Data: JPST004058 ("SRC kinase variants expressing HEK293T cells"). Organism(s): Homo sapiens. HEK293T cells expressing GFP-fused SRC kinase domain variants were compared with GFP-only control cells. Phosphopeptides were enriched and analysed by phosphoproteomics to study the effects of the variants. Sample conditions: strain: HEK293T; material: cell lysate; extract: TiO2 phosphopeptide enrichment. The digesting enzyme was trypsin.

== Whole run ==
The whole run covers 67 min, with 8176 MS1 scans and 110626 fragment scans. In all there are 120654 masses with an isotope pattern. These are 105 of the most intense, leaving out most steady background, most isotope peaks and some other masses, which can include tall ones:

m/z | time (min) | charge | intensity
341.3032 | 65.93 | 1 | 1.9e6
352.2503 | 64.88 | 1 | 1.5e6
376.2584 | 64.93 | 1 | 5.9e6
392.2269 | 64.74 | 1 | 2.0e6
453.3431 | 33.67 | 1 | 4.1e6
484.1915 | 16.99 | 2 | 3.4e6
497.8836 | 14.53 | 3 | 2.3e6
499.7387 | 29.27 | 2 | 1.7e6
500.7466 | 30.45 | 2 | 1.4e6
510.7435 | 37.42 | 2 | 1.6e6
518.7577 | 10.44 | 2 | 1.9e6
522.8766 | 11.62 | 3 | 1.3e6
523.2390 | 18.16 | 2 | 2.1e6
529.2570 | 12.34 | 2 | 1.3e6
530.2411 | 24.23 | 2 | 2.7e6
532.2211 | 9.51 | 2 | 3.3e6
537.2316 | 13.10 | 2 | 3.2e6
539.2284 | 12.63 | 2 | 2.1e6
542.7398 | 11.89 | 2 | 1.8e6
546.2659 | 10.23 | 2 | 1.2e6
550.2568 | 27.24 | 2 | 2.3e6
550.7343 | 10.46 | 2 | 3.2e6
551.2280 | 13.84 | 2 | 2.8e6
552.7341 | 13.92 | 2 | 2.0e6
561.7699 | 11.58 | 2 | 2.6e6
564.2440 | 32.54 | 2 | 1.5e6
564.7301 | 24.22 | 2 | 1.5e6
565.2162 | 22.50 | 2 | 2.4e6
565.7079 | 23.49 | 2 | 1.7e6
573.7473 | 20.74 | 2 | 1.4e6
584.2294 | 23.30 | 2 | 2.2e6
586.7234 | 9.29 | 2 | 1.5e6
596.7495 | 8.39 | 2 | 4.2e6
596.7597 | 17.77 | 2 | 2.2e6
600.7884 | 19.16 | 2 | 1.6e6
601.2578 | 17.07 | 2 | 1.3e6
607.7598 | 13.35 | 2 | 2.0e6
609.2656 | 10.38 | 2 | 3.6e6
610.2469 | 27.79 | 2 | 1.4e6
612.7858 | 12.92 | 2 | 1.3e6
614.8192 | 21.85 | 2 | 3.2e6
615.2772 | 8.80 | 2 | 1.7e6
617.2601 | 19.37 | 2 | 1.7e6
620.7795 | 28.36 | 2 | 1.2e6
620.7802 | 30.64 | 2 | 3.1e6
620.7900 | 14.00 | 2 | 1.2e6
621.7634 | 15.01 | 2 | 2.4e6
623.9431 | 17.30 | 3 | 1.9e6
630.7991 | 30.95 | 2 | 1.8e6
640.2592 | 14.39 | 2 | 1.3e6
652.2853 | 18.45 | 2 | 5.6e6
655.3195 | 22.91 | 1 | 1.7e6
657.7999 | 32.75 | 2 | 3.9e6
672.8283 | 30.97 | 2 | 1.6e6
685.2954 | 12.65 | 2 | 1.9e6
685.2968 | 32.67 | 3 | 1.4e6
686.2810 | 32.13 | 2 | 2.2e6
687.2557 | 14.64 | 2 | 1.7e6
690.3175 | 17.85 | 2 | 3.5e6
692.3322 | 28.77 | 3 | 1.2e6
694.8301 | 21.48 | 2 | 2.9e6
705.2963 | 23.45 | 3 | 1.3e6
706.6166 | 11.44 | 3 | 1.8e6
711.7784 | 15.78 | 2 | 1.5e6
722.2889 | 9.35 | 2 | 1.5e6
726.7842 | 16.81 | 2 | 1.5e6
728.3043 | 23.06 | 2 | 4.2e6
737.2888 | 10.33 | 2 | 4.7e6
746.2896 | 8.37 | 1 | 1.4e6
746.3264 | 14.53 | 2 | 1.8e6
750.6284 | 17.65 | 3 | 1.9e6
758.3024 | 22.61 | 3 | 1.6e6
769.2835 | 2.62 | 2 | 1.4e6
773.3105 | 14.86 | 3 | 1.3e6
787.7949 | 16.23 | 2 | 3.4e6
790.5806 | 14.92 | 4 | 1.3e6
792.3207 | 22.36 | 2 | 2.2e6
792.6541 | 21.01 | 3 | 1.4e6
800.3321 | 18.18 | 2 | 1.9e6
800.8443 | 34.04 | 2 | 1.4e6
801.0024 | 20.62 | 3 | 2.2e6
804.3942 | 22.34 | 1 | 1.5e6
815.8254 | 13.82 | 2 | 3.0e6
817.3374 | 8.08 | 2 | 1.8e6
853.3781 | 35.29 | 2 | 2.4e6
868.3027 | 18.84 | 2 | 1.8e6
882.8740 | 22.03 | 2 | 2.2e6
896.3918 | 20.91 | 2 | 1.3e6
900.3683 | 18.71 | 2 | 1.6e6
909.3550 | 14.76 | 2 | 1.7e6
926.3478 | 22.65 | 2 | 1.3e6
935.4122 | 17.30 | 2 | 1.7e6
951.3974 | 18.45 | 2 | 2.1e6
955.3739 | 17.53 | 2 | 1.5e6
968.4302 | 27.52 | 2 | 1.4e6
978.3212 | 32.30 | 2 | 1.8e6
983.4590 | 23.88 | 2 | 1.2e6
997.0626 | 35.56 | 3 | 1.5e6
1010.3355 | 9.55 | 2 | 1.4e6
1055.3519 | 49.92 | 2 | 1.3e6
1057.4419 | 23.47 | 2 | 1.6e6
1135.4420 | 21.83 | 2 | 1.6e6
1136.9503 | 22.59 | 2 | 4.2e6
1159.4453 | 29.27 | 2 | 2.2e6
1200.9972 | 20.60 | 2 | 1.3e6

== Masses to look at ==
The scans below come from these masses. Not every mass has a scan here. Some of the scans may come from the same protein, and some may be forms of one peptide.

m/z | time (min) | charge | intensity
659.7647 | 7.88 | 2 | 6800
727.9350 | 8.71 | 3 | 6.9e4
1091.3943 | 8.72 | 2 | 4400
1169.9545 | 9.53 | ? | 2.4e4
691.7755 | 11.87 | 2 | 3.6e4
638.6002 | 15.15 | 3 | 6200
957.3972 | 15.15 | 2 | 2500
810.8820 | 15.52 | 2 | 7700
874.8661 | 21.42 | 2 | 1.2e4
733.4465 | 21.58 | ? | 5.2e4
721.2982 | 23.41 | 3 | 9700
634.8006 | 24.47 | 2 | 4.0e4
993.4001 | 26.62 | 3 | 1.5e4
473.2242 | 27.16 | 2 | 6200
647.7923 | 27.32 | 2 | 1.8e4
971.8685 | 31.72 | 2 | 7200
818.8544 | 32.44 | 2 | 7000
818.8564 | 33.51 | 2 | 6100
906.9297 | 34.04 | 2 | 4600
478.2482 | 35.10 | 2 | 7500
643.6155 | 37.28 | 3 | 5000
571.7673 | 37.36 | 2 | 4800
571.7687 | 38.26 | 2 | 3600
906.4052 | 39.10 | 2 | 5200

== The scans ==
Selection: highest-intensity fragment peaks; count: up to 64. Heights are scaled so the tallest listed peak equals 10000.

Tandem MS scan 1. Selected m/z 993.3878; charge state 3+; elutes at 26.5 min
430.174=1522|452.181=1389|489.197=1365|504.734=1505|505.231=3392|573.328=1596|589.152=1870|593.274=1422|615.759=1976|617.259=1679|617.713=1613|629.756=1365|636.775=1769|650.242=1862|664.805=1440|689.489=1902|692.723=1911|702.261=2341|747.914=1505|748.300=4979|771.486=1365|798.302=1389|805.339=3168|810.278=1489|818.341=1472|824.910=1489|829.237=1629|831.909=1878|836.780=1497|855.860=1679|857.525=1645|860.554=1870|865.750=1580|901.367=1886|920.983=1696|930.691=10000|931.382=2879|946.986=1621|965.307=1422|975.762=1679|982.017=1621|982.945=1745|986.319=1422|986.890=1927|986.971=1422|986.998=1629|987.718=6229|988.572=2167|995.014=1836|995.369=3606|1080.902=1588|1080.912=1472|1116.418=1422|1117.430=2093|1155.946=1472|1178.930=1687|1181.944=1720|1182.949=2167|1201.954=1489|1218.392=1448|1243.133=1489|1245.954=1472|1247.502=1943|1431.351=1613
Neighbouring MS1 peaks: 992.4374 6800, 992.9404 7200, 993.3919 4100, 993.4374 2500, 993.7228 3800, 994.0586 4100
Ion assignments: y19²⁺ at 1080.91; y20²⁺ at 1116.42; y21²⁺ at 1181.94; y26³⁺ at 930.69; b9 at 818.34; y5-H3PO4 at 593.27; precursor-NH3³⁺ at 987.72
ID: TSPSDGAMANYESTEVMGDGESAHDS(+79.97)PR
Chance of being right: 0.30
Alternatives: TSPSDGAMANY(+79.97)ESTEVMGDGESAHDSPR (confidence 0.20); other (confidence 0.50)
Protein: Isoform 2 of GTPase-activating protein and VPS9 domain-containing protein 1 (GAPVD1, Q14C86-2) (or a close relative), if the peptide is right

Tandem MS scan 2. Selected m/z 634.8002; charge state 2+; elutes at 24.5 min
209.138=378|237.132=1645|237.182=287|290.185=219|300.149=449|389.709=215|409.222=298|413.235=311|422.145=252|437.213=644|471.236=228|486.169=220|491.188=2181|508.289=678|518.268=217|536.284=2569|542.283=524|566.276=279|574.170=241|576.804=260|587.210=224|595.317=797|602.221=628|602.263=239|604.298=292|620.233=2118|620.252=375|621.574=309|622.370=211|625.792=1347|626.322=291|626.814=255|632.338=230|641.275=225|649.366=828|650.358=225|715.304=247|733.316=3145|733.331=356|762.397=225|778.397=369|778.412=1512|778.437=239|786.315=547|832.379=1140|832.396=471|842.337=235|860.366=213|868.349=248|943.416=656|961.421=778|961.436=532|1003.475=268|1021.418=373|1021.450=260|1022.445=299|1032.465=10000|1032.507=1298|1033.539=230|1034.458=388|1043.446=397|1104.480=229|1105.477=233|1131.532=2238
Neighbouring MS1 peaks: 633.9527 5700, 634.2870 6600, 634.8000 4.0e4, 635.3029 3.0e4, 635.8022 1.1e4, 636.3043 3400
Ion assignments: y3 at 491.19; y4 at 620.23; y5 at 733.32; y6 at 832.38; y7 at 961.42; y8 at 1032.47; y9 at 1131.53; y9²⁺ at 566.28; b2 at 237.13; b4 at 437.21; b5 at 536.28; b6 at 649.37; b7 at 778.41; b7²⁺ at 389.71; b8 at 1021.45; y4-H2O at 602.22; y5-H2O at 715.30; y7-H2O at 943.42; b5-H2O at 518.27; b9-H2O at 1104.48; a2 at 209.14; a4 at 409.22; a5 at 508.29; precursor-H2O²⁺ at 625.79; internal LEY(+79.97)T at 587.21; b8 13C at 1022.45; b9-H2O 13C at 1105.48
ID: HVAEVLEY(+79.97)TK
Chance of being right: 0.99
Protein: Eukaryotic translation initiation factor 2 subunit 1 (EIF2S1, P05198)

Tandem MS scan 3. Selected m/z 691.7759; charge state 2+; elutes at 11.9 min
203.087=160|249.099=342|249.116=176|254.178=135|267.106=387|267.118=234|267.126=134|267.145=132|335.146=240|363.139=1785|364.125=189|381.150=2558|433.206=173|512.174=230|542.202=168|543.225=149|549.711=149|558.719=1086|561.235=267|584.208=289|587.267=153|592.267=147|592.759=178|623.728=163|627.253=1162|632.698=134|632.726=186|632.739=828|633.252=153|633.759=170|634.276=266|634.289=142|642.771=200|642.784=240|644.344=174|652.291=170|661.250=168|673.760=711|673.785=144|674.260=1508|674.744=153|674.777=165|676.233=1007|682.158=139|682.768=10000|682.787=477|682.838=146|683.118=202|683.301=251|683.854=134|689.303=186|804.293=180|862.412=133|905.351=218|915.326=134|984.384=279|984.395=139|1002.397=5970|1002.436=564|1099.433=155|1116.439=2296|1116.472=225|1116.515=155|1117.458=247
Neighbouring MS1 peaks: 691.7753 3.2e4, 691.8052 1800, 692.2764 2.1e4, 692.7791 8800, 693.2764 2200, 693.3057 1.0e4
Ion assignments: y3 at 433.21; y4 at 676.23; y5 at 804.29; y6 at 905.35; y7 at 1002.40; y8 at 1116.44; y8²⁺ at 558.72; y9²⁺ at 627.25; b2 at 267.11; b3 at 381.15; y7-H2O at 984.38; y8-H2O²⁺ at 549.71; b2-H2O at 249.10; b3-H2O at 363.14; b3-NH3 at 364.13; b5-H2O at 561.24; b6-H2O at 689.30; precursor-H3PO4²⁺ at 642.78; precursor-H2O²⁺ at 682.77
ID: EHNPTQY(+79.97)EER
Chance of being right: 0.99
Protein: Integrin-linked kinase-associated serine/threonine phosphatase 2C (ILKAP, Q9H0C8)

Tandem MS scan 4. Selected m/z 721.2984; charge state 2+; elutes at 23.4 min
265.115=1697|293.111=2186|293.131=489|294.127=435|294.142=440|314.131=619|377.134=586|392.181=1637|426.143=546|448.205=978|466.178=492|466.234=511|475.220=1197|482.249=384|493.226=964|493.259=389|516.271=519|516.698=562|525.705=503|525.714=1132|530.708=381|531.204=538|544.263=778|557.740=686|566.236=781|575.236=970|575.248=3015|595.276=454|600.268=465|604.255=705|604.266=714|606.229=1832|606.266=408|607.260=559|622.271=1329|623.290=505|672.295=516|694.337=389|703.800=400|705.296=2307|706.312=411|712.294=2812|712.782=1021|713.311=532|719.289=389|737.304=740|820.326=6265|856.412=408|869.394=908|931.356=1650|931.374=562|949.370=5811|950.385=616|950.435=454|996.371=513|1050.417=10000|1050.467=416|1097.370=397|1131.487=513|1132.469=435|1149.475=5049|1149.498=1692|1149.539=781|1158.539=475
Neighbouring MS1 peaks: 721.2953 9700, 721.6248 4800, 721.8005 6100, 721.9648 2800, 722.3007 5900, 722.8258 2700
Ion assignments: y4 at 606.23; y5 at 705.30; y6 at 820.33; y7 at 949.37; y8 at 1050.42; y8²⁺ at 525.71; y9 at 1149.48; y9²⁺ at 575.25; b2 at 293.11; b3 at 392.18; b4 at 493.23; b5 at 622.27; b6 at 737.30; y7-H2O at 931.36; y7-H2O²⁺ at 466.18; y8-H2O²⁺ at 516.70; y9-H2O at 1131.49; y9-NH3 at 1132.47; y9-H2O²⁺ at 566.24; b4-H2O at 475.22; b5-H2O at 604.27; b6-H2O at 719.29; a2 at 265.12; precursor-H2O²⁺ at 712.29; precursor-NH3²⁺ at 712.78
ID: YEVTEDVY(+79.97)TSR
Chance of being right: 0.99
Protein: DCC-interacting protein 13-alpha (APPL1, Q9UKG1)

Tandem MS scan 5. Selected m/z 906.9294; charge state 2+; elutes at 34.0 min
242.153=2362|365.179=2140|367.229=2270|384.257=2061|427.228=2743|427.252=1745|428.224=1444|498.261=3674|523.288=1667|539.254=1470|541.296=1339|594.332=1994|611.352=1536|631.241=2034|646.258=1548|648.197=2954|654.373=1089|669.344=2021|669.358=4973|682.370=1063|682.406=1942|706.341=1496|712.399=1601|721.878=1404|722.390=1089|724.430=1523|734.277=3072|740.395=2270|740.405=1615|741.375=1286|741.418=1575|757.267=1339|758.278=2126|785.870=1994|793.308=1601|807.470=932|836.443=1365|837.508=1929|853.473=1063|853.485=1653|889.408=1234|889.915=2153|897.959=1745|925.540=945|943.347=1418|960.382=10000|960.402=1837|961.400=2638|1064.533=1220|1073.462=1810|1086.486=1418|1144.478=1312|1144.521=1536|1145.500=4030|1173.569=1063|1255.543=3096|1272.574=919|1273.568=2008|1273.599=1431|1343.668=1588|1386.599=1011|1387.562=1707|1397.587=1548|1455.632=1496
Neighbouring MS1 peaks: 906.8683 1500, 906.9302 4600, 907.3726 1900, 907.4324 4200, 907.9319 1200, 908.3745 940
Ion assignments: y4 at 646.26; y7 at 960.38; y8 at 1073.46; y9 at 1144.52; y10 at 1272.57; y11 at 1386.60; y13²⁺ at 785.87; b4 at 427.25; b5 at 541.30; b6 at 669.36; b7 at 740.40; b8 at 853.47; y5-NH3 at 758.28; y7-NH3 at 943.35; y10-NH3 at 1255.54; b5-H2O at 523.29; b7-H2O at 722.39; b8-NH3 at 836.44; a7 at 712.40; internal AINQ at 427.23
ID: IEAINQAIANEY(+79.97)EVR
Chance of being right: 0.99
Protein: Protein FAM98A (FAM98A, Q8NCA5)

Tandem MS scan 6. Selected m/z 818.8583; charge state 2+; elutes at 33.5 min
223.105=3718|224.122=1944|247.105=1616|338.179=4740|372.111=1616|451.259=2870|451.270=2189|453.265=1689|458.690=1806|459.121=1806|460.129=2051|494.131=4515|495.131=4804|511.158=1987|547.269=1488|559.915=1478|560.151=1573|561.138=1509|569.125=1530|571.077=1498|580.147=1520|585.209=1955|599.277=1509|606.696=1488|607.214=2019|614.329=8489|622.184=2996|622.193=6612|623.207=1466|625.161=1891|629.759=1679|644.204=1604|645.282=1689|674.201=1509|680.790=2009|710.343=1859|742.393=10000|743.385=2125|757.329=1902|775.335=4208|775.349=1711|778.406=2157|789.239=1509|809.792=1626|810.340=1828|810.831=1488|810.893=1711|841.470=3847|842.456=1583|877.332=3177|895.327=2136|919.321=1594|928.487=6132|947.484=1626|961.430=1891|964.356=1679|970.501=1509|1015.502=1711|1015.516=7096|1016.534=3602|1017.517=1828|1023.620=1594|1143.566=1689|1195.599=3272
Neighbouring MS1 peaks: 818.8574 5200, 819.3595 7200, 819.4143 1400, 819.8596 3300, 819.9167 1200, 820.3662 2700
Ion assignments: y2 at 338.18; y3 at 451.27; y4 at 614.33; y5 at 742.39; y6 at 841.47; y7 at 928.49; y8 at 1015.52; y9 at 1143.57; y11²⁺ at 775.34; b3 at 494.13; b4 at 622.19; b7 at 895.33; a2 at 223.11; precursor-NH3²⁺ at 810.34
ID: SYY(+79.97)QSSVQYLYR
Chance of being right: 0.95
Protein: Dynein axonemal assembly factor 5 (DNAAF5, Q86Y56)

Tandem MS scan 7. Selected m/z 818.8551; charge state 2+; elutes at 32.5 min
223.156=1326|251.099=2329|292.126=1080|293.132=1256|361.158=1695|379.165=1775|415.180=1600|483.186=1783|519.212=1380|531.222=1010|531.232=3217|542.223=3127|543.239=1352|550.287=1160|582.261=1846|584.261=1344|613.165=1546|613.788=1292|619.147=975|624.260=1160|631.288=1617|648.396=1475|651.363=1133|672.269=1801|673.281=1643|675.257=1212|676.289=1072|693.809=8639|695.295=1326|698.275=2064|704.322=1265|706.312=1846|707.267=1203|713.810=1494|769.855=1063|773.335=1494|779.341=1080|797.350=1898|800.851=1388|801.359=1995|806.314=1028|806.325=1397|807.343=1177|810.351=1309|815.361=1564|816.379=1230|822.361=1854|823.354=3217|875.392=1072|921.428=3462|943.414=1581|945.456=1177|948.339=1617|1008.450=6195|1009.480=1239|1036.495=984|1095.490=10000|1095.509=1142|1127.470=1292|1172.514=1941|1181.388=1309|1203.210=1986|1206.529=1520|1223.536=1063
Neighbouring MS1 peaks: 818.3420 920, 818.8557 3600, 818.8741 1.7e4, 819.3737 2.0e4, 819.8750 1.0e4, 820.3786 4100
Ion assignments: y3 at 531.23; y5 at 822.36; y6 at 921.43; y7 at 1008.45; y8 at 1095.49; y9 at 1223.54; y10²⁺ at 693.81; b2 at 251.10; b4 at 542.22; b7 at 815.36; b8 at 943.41; y4-H2O at 676.29; y9-NH3 at 1206.53; b6-H2O at 698.28; b7-H2O at 797.35; precursor-H3PO4²⁺ at 769.86; precursor-NH3²⁺ at 810.35
ID: SYYQSSVQYLY(+79.97)R
Chance of being right: 0.75
Alternatives: SYYQSSVQY(+79.97)LYR (confidence 0.25)
Protein: Dynein axonemal assembly factor 5 (DNAAF5, Q86Y56)

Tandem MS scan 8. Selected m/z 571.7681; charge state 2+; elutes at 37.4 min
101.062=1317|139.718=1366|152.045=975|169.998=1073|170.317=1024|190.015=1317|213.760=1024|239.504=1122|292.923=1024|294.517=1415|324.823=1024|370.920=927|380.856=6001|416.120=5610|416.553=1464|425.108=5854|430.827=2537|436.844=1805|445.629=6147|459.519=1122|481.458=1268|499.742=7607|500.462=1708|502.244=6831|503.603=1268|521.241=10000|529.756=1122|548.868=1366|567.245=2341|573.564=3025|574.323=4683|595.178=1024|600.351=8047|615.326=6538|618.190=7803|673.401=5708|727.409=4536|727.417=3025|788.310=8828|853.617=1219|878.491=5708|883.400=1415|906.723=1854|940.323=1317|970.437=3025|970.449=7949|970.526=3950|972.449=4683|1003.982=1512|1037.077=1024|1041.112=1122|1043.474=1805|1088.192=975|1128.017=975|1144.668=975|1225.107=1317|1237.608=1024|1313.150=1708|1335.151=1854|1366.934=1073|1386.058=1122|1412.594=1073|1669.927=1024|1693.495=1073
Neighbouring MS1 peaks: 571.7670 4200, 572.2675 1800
Ion assignments: y5 at 727.42; y6 at 970.45; y7²⁺ at 521.24; b3 at 416.12
ID: TAY(+79.97)LLYYR
Chance of being right: 0.90
Protein: Ubiquitin carboxyl-terminal hydrolase 10 (USP10, Q14694)

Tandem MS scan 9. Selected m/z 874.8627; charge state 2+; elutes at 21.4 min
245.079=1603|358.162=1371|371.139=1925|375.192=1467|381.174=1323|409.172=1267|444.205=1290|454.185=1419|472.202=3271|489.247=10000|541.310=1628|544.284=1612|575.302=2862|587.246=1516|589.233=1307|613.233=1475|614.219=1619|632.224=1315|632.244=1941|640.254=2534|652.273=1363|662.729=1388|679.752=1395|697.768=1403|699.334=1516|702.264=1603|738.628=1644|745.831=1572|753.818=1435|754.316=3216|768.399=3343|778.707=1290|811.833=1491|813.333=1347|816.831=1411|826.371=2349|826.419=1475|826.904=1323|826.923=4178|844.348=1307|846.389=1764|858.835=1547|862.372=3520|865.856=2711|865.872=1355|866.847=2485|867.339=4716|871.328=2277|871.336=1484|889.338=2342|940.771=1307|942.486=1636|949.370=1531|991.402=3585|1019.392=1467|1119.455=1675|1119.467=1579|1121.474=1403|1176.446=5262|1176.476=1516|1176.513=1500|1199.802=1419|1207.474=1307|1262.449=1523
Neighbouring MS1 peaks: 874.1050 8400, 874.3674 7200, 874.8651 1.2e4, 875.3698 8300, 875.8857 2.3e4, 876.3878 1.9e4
Ion assignments: y7 at 949.37; y10²⁺ at 679.75; y12-NH3²⁺ at 816.83; precursor-H2O²⁺ at 865.86
ID: VKYEVT(+79.97)EDVY(+79.97)TSR
Chance of being right: 0.30
Alternatives: VKY(+79.97)EVTEDVY(+79.97)TSR (confidence 0.05); other (confidence 0.65)
Protein: DCC-interacting protein 13-alpha (APPL1, Q9UKG1), if the peptide is right
Likely interfering peptide: EDLNC(+57.02)QEEEDPMNK, 2+, precursor 875.85. Ions: b3 at 358.16; b4 at 472.20; y4 at 489.25; b7 at 889.34; y8 at 991.40; y9 at 1119.47; b10 at 1262.45

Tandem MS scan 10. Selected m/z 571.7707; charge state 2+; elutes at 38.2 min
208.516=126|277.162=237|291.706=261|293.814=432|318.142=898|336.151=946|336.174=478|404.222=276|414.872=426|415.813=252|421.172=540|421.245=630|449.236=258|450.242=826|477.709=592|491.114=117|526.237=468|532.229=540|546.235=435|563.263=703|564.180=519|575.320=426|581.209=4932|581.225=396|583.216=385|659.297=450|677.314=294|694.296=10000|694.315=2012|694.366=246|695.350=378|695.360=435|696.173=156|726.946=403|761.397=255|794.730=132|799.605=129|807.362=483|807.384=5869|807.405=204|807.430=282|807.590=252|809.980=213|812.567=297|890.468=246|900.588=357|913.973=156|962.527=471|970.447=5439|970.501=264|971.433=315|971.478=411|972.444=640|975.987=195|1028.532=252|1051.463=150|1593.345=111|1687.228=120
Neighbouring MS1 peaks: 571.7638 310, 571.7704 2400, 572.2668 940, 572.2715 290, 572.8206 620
Ion assignments: y3 at 581.21; y4 at 694.30; y5 at 807.38; y6 at 970.45; b3 at 336.15; b4 at 449.24; y3-NH3 at 564.18; b3-H2O at 318.14; a4 at 421.25; precursor-NH3²⁺ at 563.26
ID: TAYLLY(+79.97)YR
Chance of being right: 0.50
Alternatives: TAYLLYY(+79.97)R (confidence 0.50)
Protein: Ubiquitin carboxyl-terminal hydrolase 10 (USP10, Q14694)

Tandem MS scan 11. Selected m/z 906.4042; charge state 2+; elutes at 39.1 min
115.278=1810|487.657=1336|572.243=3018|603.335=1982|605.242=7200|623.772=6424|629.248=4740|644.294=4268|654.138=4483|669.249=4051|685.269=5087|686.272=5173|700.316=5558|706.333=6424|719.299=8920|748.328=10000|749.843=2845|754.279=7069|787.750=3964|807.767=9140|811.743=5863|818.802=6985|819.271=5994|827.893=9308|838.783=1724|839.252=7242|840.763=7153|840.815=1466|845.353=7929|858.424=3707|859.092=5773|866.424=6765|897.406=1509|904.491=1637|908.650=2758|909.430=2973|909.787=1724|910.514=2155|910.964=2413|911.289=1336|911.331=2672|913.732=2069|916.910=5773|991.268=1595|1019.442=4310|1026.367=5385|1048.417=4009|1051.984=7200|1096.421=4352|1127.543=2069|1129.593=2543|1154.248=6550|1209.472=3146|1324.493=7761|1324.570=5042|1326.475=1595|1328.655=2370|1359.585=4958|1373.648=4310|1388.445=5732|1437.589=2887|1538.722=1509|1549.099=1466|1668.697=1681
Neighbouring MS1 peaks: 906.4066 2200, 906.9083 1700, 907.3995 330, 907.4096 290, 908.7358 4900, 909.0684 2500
Ion assignments: y5 at 603.34; y9 at 1127.54; b5 at 685.27; b9 at 1209.47; b9²⁺ at 605.24; b10 at 1324.49; b11 at 1437.59; b11²⁺ at 719.30; precursor-H2O²⁺ at 897.41
ID: AY(+79.97)VRDPY(+79.97)ALDLIDK
Chance of being right: 0.90
Protein: Cyclin-dependent kinase 9 (CDK9, P50750)

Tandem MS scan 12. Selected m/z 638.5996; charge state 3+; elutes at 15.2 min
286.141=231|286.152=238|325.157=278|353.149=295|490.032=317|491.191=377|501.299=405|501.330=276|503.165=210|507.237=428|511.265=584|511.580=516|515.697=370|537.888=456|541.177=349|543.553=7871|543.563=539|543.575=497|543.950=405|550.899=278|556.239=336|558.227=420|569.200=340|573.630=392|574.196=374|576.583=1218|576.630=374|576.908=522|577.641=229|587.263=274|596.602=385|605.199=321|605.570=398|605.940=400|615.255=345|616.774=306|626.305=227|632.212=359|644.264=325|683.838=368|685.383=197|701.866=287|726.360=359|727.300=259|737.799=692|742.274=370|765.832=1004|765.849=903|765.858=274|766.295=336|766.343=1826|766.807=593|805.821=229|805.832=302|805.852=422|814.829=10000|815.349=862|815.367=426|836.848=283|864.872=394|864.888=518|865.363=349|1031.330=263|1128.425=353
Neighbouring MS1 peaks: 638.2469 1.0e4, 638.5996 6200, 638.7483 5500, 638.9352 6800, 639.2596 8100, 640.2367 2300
Ion assignments: y4 at 501.30; y13²⁺ at 737.80; y14²⁺ at 766.30; y15²⁺ at 814.83; y15³⁺ at 543.55; b3 at 286.14; y11-H3PO4²⁺ at 616.77; y15-H3PO4²⁺ at 765.85; y15-H2O²⁺ at 805.82; y16-H3PO4²⁺ at 815.37; precursor-H3PO4³⁺ at 605.94
ID: GEVPGGSAHY(+79.97)GGPS(+79.97)PEKK
Chance of being right: 0.75
Alternatives: GEVPGGS(+79.97)AHY(+79.97)GGPSPEKK (confidence 0.15)
Protein: ATP-dependent DNA helicase Q5 (RECQL5, O94762)

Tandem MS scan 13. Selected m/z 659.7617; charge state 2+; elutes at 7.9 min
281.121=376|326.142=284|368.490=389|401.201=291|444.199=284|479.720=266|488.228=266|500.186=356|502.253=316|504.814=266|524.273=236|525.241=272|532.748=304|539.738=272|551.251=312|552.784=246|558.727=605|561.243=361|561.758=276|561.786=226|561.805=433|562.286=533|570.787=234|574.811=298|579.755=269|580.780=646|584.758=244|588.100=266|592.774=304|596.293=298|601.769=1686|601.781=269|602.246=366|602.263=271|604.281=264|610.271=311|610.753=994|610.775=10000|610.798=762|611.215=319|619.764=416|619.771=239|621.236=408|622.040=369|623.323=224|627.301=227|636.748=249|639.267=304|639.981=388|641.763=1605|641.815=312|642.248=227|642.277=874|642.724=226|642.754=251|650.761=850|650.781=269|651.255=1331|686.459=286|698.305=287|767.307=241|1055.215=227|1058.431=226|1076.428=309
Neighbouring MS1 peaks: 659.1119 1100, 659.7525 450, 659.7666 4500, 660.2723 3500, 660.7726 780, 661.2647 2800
Ion assignments: y4 at 500.19; b5 at 326.14; b7 at 621.24; b10²⁺ at 488.23; y7-H3PO4 at 767.31; y10-H3PO4²⁺ at 525.24; b10-NH3²⁺ at 479.72; b12-H3PO4²⁺ at 551.25; precursor-H3PO4²⁺ at 610.78; precursor-H2O²⁺ at 650.76; precursor-NH3²⁺ at 651.26
ID: GGGPGKS(+79.97)PTRGS(+79.97)T
Chance of being right: 0.85
Alternatives: GGGPGKS(+79.97)PTRGST(+79.97) (confidence 0.10)
Protein: Mitotic-spindle organizing protein 2B (MZT2B, Q6NZ67)

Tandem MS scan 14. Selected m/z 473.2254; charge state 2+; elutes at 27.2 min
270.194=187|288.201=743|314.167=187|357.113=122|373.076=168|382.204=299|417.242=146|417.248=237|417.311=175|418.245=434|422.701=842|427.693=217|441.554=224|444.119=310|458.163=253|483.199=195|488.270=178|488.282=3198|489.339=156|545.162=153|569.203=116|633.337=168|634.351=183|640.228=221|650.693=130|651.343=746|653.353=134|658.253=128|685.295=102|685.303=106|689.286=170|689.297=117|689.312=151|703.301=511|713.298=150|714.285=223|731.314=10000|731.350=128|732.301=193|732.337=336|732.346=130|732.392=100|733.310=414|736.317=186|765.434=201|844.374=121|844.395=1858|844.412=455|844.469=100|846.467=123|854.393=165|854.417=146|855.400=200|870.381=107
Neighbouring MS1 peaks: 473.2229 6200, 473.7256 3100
Ion assignments: y2 at 288.20; y3 at 417.25; y4 at 488.28; y5 at 731.31; y6 at 844.40; y6²⁺ at 422.70; b3 at 458.16; b5 at 658.25; y2-H2O at 270.19; y5-H2O at 713.30; y5-NH3 at 714.29; b5-H2O at 640.23; internal Y(+79.97)AE at 444.12
ID: TLY(+79.97)AELR
Chance of being right: 0.99
Protein: Protein phosphatase 1 regulatory subunit 12C (PPP1R12C, Q9BZL4)

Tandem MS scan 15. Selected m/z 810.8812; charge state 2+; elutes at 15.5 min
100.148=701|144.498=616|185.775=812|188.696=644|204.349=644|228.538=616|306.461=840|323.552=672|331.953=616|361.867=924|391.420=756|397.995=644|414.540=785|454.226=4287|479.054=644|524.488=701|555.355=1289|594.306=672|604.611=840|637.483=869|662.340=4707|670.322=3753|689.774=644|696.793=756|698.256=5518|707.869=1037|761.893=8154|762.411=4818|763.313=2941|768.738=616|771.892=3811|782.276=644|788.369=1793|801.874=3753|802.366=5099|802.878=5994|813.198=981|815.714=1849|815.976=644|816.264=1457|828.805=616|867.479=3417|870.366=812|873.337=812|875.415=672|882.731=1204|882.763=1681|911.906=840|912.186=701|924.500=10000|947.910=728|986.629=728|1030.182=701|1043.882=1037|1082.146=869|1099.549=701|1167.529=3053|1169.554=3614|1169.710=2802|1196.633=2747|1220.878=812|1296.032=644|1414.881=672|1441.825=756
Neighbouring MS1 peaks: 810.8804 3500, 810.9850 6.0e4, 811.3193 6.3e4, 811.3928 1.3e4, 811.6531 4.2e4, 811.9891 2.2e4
Ion assignments: y9 at 1167.53; b4 at 454.23; b6 at 763.31; precursor-H3PO4²⁺ at 761.89; precursor-H2O²⁺ at 801.87; precursor-NH3²⁺ at 802.37
ID: ENPLT(+79.97)QAVPKC(+57.02)QR
Chance of being right: 0.60
Alternatives: other (confidence 0.40)
Protein: Complement component C7 (C7, P10643), if the peptide is right

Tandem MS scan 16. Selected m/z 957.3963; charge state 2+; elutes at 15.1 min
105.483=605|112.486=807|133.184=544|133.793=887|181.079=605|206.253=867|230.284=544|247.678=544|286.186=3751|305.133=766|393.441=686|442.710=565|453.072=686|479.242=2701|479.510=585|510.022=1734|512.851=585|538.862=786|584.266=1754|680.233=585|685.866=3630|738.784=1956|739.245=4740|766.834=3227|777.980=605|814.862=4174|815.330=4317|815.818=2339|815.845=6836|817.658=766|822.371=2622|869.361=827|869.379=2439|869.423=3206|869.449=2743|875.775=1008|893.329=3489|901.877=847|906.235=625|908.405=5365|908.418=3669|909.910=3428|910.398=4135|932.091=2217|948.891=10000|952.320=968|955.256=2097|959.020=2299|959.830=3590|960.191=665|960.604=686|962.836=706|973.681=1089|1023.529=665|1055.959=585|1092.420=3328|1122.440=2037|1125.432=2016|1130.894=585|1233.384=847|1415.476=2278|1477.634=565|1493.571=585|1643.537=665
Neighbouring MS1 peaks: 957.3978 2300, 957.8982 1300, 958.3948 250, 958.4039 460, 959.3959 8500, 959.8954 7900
Ion assignments: y7 at 822.37; y9 at 1122.44; b7 at 584.27; b11 at 1092.42; precursor-H3PO4²⁺ at 908.41; precursor-NH3²⁺ at 948.89
ID: GEVPGGSAHY(+79.97)GGPS(+79.97)PEKK
Chance of being right: 0.60
Alternatives: other (confidence 0.40)
Protein: ATP-dependent DNA helicase Q5 (RECQL5, O94762), if the peptide is right

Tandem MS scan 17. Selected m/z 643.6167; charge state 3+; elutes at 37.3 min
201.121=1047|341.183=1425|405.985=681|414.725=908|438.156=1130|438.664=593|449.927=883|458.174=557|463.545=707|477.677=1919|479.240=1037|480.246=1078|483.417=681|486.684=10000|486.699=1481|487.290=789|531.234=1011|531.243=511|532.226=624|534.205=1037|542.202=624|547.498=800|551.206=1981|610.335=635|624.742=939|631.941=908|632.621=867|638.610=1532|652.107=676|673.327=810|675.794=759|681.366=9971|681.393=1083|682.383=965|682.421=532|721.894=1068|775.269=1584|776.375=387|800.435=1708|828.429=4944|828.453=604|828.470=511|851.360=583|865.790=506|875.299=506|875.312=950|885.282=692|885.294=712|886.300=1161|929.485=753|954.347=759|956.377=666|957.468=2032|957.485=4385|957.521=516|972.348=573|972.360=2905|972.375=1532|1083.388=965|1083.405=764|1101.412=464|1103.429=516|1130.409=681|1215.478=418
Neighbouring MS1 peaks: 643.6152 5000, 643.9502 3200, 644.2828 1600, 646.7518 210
Ion assignments: y3 at 531.23; y5 at 875.31; y5²⁺ at 438.16; y6 at 972.36; y6²⁺ at 486.68; y7 at 1101.41; y7²⁺ at 551.21; y8²⁺ at 624.74; b6 at 610.34; b7 at 681.37; b7²⁺ at 341.18; b8 at 828.43; b8²⁺ at 414.73; b9 at 957.49; b9²⁺ at 479.24; y6-H2O at 954.35; y6-H2O²⁺ at 477.68; y7-H2O at 1083.39; y7-H2O²⁺ at 542.20; a2 at 201.12; a9 at 929.49
ID: DIRPGAAFEPTY(+79.97)IY(+79.97)R
Chance of being right: 0.90
Protein: Ubiquitin carboxyl-terminal hydrolase 10 (USP10, Q14694)

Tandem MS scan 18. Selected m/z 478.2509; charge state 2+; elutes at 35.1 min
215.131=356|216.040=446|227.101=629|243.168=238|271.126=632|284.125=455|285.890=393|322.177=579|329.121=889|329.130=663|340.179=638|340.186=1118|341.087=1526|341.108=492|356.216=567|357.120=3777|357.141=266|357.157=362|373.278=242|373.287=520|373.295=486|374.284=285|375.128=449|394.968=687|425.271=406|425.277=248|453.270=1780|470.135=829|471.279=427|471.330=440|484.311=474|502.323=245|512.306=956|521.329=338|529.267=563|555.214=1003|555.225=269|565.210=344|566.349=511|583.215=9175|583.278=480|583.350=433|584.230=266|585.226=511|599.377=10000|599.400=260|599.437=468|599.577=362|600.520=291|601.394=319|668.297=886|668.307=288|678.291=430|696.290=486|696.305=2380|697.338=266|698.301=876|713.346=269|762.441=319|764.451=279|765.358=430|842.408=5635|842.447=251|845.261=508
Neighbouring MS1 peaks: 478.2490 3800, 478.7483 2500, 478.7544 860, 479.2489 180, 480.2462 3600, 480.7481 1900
Ion assignments: y3 at 373.28; y4 at 502.32; y5 at 599.38; y6 at 842.41; b2 at 357.12; b4 at 583.22; b5 at 696.31; y2-NH3 at 243.17; y4-H2O at 484.31; b4-H2O at 565.21; b5-H2O at 678.29; a2 at 329.13; a4 at 555.23; a5 at 668.31; internal PE at 227.10; internal PEL-H2O at 322.18; internal PEL at 340.19; internal Y(+79.97)P at 341.09; internal ELL at 356.22; internal PELL at 453.27; internal Y(+79.97)PE at 470.14
ID: IY(+79.97)PELLK
Chance of being right: 0.98
Protein: Dynein axonemal assembly factor 5 (DNAAF5, Q86Y56)

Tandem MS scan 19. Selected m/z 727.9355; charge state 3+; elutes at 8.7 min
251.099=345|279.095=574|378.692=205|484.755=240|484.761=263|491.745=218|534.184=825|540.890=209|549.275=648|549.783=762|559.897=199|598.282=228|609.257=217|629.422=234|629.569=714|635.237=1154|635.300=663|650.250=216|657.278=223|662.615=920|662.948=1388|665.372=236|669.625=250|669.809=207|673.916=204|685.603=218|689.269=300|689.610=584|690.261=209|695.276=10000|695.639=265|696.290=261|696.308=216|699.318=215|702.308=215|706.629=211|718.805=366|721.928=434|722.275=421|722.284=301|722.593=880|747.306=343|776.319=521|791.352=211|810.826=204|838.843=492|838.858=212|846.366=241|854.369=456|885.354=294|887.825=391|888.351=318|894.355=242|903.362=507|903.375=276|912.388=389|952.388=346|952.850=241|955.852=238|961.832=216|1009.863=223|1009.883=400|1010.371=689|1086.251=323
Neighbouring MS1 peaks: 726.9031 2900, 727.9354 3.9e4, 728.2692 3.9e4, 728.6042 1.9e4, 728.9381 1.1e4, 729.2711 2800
Ion assignments: y8²⁺ at 484.76; y9²⁺ at 549.28; y11²⁺ at 635.30; y12²⁺ at 718.81; y13²⁺ at 747.31; y16²⁺ at 887.83; y17³⁺ at 635.24; y18²⁺ at 1009.86; b2 at 279.10; y10-NH3²⁺ at 598.28; y12-H3PO4²⁺ at 669.81; y16-H3PO4²⁺ at 838.84; y17-H3PO4²⁺ at 903.36; b5-H3PO4 at 534.18; a2 at 251.10; precursor-H3PO4³⁺ at 695.28; precursor-H2O³⁺ at 721.93
ID: YDEGS(+79.97)GGS(+79.97)GDEGRDEAHKR
Chance of being right: 0.99
Protein: ATP-dependent DNA helicase Q5 (RECQL5, O94762)

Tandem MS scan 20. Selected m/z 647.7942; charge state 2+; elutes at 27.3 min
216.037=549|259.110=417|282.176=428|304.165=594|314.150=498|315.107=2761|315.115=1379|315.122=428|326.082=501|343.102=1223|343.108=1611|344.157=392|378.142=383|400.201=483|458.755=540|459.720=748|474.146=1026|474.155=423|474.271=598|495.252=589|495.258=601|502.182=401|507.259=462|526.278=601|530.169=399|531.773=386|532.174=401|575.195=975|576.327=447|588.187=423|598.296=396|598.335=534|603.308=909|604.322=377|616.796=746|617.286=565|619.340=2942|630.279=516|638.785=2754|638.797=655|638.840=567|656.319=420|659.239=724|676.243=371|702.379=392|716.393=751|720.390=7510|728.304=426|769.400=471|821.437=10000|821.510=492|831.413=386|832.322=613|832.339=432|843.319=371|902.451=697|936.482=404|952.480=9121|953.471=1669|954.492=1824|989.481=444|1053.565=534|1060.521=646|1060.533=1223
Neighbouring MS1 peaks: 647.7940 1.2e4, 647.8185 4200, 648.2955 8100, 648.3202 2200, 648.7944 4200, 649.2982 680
Ion assignments: y2 at 304.17; y5 at 619.34; y6 at 720.39; y7 at 821.44; y8 at 952.48; y9²⁺ at 526.28; b2 at 343.11; b3 at 474.15; b4 at 575.20; b5 at 676.24; y6-H2O at 702.38; precursor-H2O²⁺ at 638.79
ID: Y(+79.97)VMTTTTLER
Chance of being right: 0.99
Protein: Eukaryotic translation initiation factor 2 subunit 1 (EIF2S1, P05198)

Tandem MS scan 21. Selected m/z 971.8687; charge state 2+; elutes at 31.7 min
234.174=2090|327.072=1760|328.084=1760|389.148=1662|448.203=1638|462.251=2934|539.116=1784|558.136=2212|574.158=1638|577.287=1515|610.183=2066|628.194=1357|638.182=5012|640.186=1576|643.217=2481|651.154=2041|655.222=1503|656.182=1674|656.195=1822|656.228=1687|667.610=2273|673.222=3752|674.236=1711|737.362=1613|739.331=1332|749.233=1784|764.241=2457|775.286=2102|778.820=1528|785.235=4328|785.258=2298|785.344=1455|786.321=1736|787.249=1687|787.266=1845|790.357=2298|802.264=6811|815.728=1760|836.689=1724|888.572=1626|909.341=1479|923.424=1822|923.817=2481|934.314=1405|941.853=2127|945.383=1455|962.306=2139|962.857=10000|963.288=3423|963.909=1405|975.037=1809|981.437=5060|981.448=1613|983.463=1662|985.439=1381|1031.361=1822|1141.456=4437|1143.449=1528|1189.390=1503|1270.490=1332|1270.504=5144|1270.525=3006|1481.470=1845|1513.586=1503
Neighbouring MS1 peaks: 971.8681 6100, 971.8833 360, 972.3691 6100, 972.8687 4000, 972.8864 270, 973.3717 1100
Ion assignments: y4 at 462.25; y5 at 577.29; y8 at 981.44; y9 at 1141.46; y10 at 1270.50; y13²⁺ at 786.32; b4 at 574.16; b5 at 673.22; b6 at 802.26; b7 at 962.31; b11 at 1481.47; b5-H2O at 655.22; b5-NH3 at 656.20; b6-NH3 at 785.24; b9-NH3 at 1189.39; precursor-H2O²⁺ at 962.86; internal VEC(+57.02) at 389.15
ID: QY(+79.97)DSVEC(+57.02)PFC(+57.02)DEVSK
Chance of being right: 0.99
Protein: Cyclin-dependent kinase 9 (CDK9, P50750)

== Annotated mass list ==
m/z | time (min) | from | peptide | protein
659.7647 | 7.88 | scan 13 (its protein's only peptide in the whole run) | GGGPGKS(+79.97)PTRGS(+79.97)T (site uncertain) | MZT2B (rests on one peptide)
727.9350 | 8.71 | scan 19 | YDEGS(+79.97)GGS(+79.97)GDEGRDEAHKR | RECQL5
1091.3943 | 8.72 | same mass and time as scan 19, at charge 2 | YDEGS(+79.97)GGS(+79.97)GDEGRDEAHKR | RECQL5
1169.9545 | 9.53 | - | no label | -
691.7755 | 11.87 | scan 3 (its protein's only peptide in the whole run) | EHNPTQY(+79.97)EER | ILKAP (rests on one peptide)
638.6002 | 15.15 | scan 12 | GEVPGGSAHY(+79.97)GGPS(+79.97)PEKK (site uncertain) | RECQL5
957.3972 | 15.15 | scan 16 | GEVPGGSAHY(+79.97)GGPS(+79.97)PEKK (uncertain) | RECQL5, if the peptide is right
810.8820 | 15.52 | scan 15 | ENPLT(+79.97)QAVPKC(+57.02)QR (uncertain) | C7, if the peptide is right
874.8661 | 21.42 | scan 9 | VKYEVT(+79.97)EDVY(+79.97)TSR (only a guess) | APPL1, if the peptide is right
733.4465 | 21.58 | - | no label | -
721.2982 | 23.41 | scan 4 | YEVTEDVY(+79.97)TSR | APPL1
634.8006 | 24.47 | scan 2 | HVAEVLEY(+79.97)TK | EIF2S1
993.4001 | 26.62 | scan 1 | TSPSDGAMANYESTEVMGDGESAHDS(+79.97)PR (only a guess) | GAPVD1 (or a close relative), if the peptide is right
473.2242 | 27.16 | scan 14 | TLY(+79.97)AELR | PPP1R12C
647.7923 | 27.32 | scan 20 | Y(+79.97)VMTTTTLER | EIF2S1
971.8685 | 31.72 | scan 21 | QY(+79.97)DSVEC(+57.02)PFC(+57.02)DEVSK | CDK9
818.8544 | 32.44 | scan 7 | SYYQSSVQYLY(+79.97)R (site uncertain) | DNAAF5
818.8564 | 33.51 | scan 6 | SYY(+79.97)QSSVQYLYR | DNAAF5
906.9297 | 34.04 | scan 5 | IEAINQAIANEY(+79.97)EVR | FAM98A
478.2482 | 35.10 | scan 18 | IY(+79.97)PELLK | DNAAF5
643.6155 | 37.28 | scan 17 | DIRPGAAFEPTY(+79.97)IY(+79.97)R | USP10
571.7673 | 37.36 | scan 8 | TAY(+79.97)LLYYR | USP10
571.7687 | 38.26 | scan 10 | TAYLLY(+79.97)YR (site uncertain) | USP10
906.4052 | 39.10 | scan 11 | AY(+79.97)VRDPY(+79.97)ALDLIDK | CDK9

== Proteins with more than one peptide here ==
- Scans 2 and 20: 2 peptides of Eukaryotic translation initiation factor 2 subunit 1 (EIF2S1, P05198). These scans cover residues 114-123 and 235-244 of its 315 residues.
- Scans 6, 7 and 18: 2 peptides of Dynein axonemal assembly factor 5 (DNAAF5, Q86Y56). These scans cover residues 744-750 and 781-792 of its 855 residues.
- Scans 8, 10 and 17: 2 peptides of Ubiquitin carboxyl-terminal hydrolase 10 (USP10, Q14694). These scans cover residues 492-506 and 786-793 of its 798 residues.
- Scans 11 and 21: 2 peptides of Cyclin-dependent kinase 9 (CDK9, P50750). These scans cover residues 4-18 and 281-294 of its 372 residues.
- Scans 12 and 19: 2 peptides of ATP-dependent DNA helicase Q5 (RECQL5, O94762). These scans cover residues 484-502 and 714-731 of its 991 residues. Scan 16 may belong here too.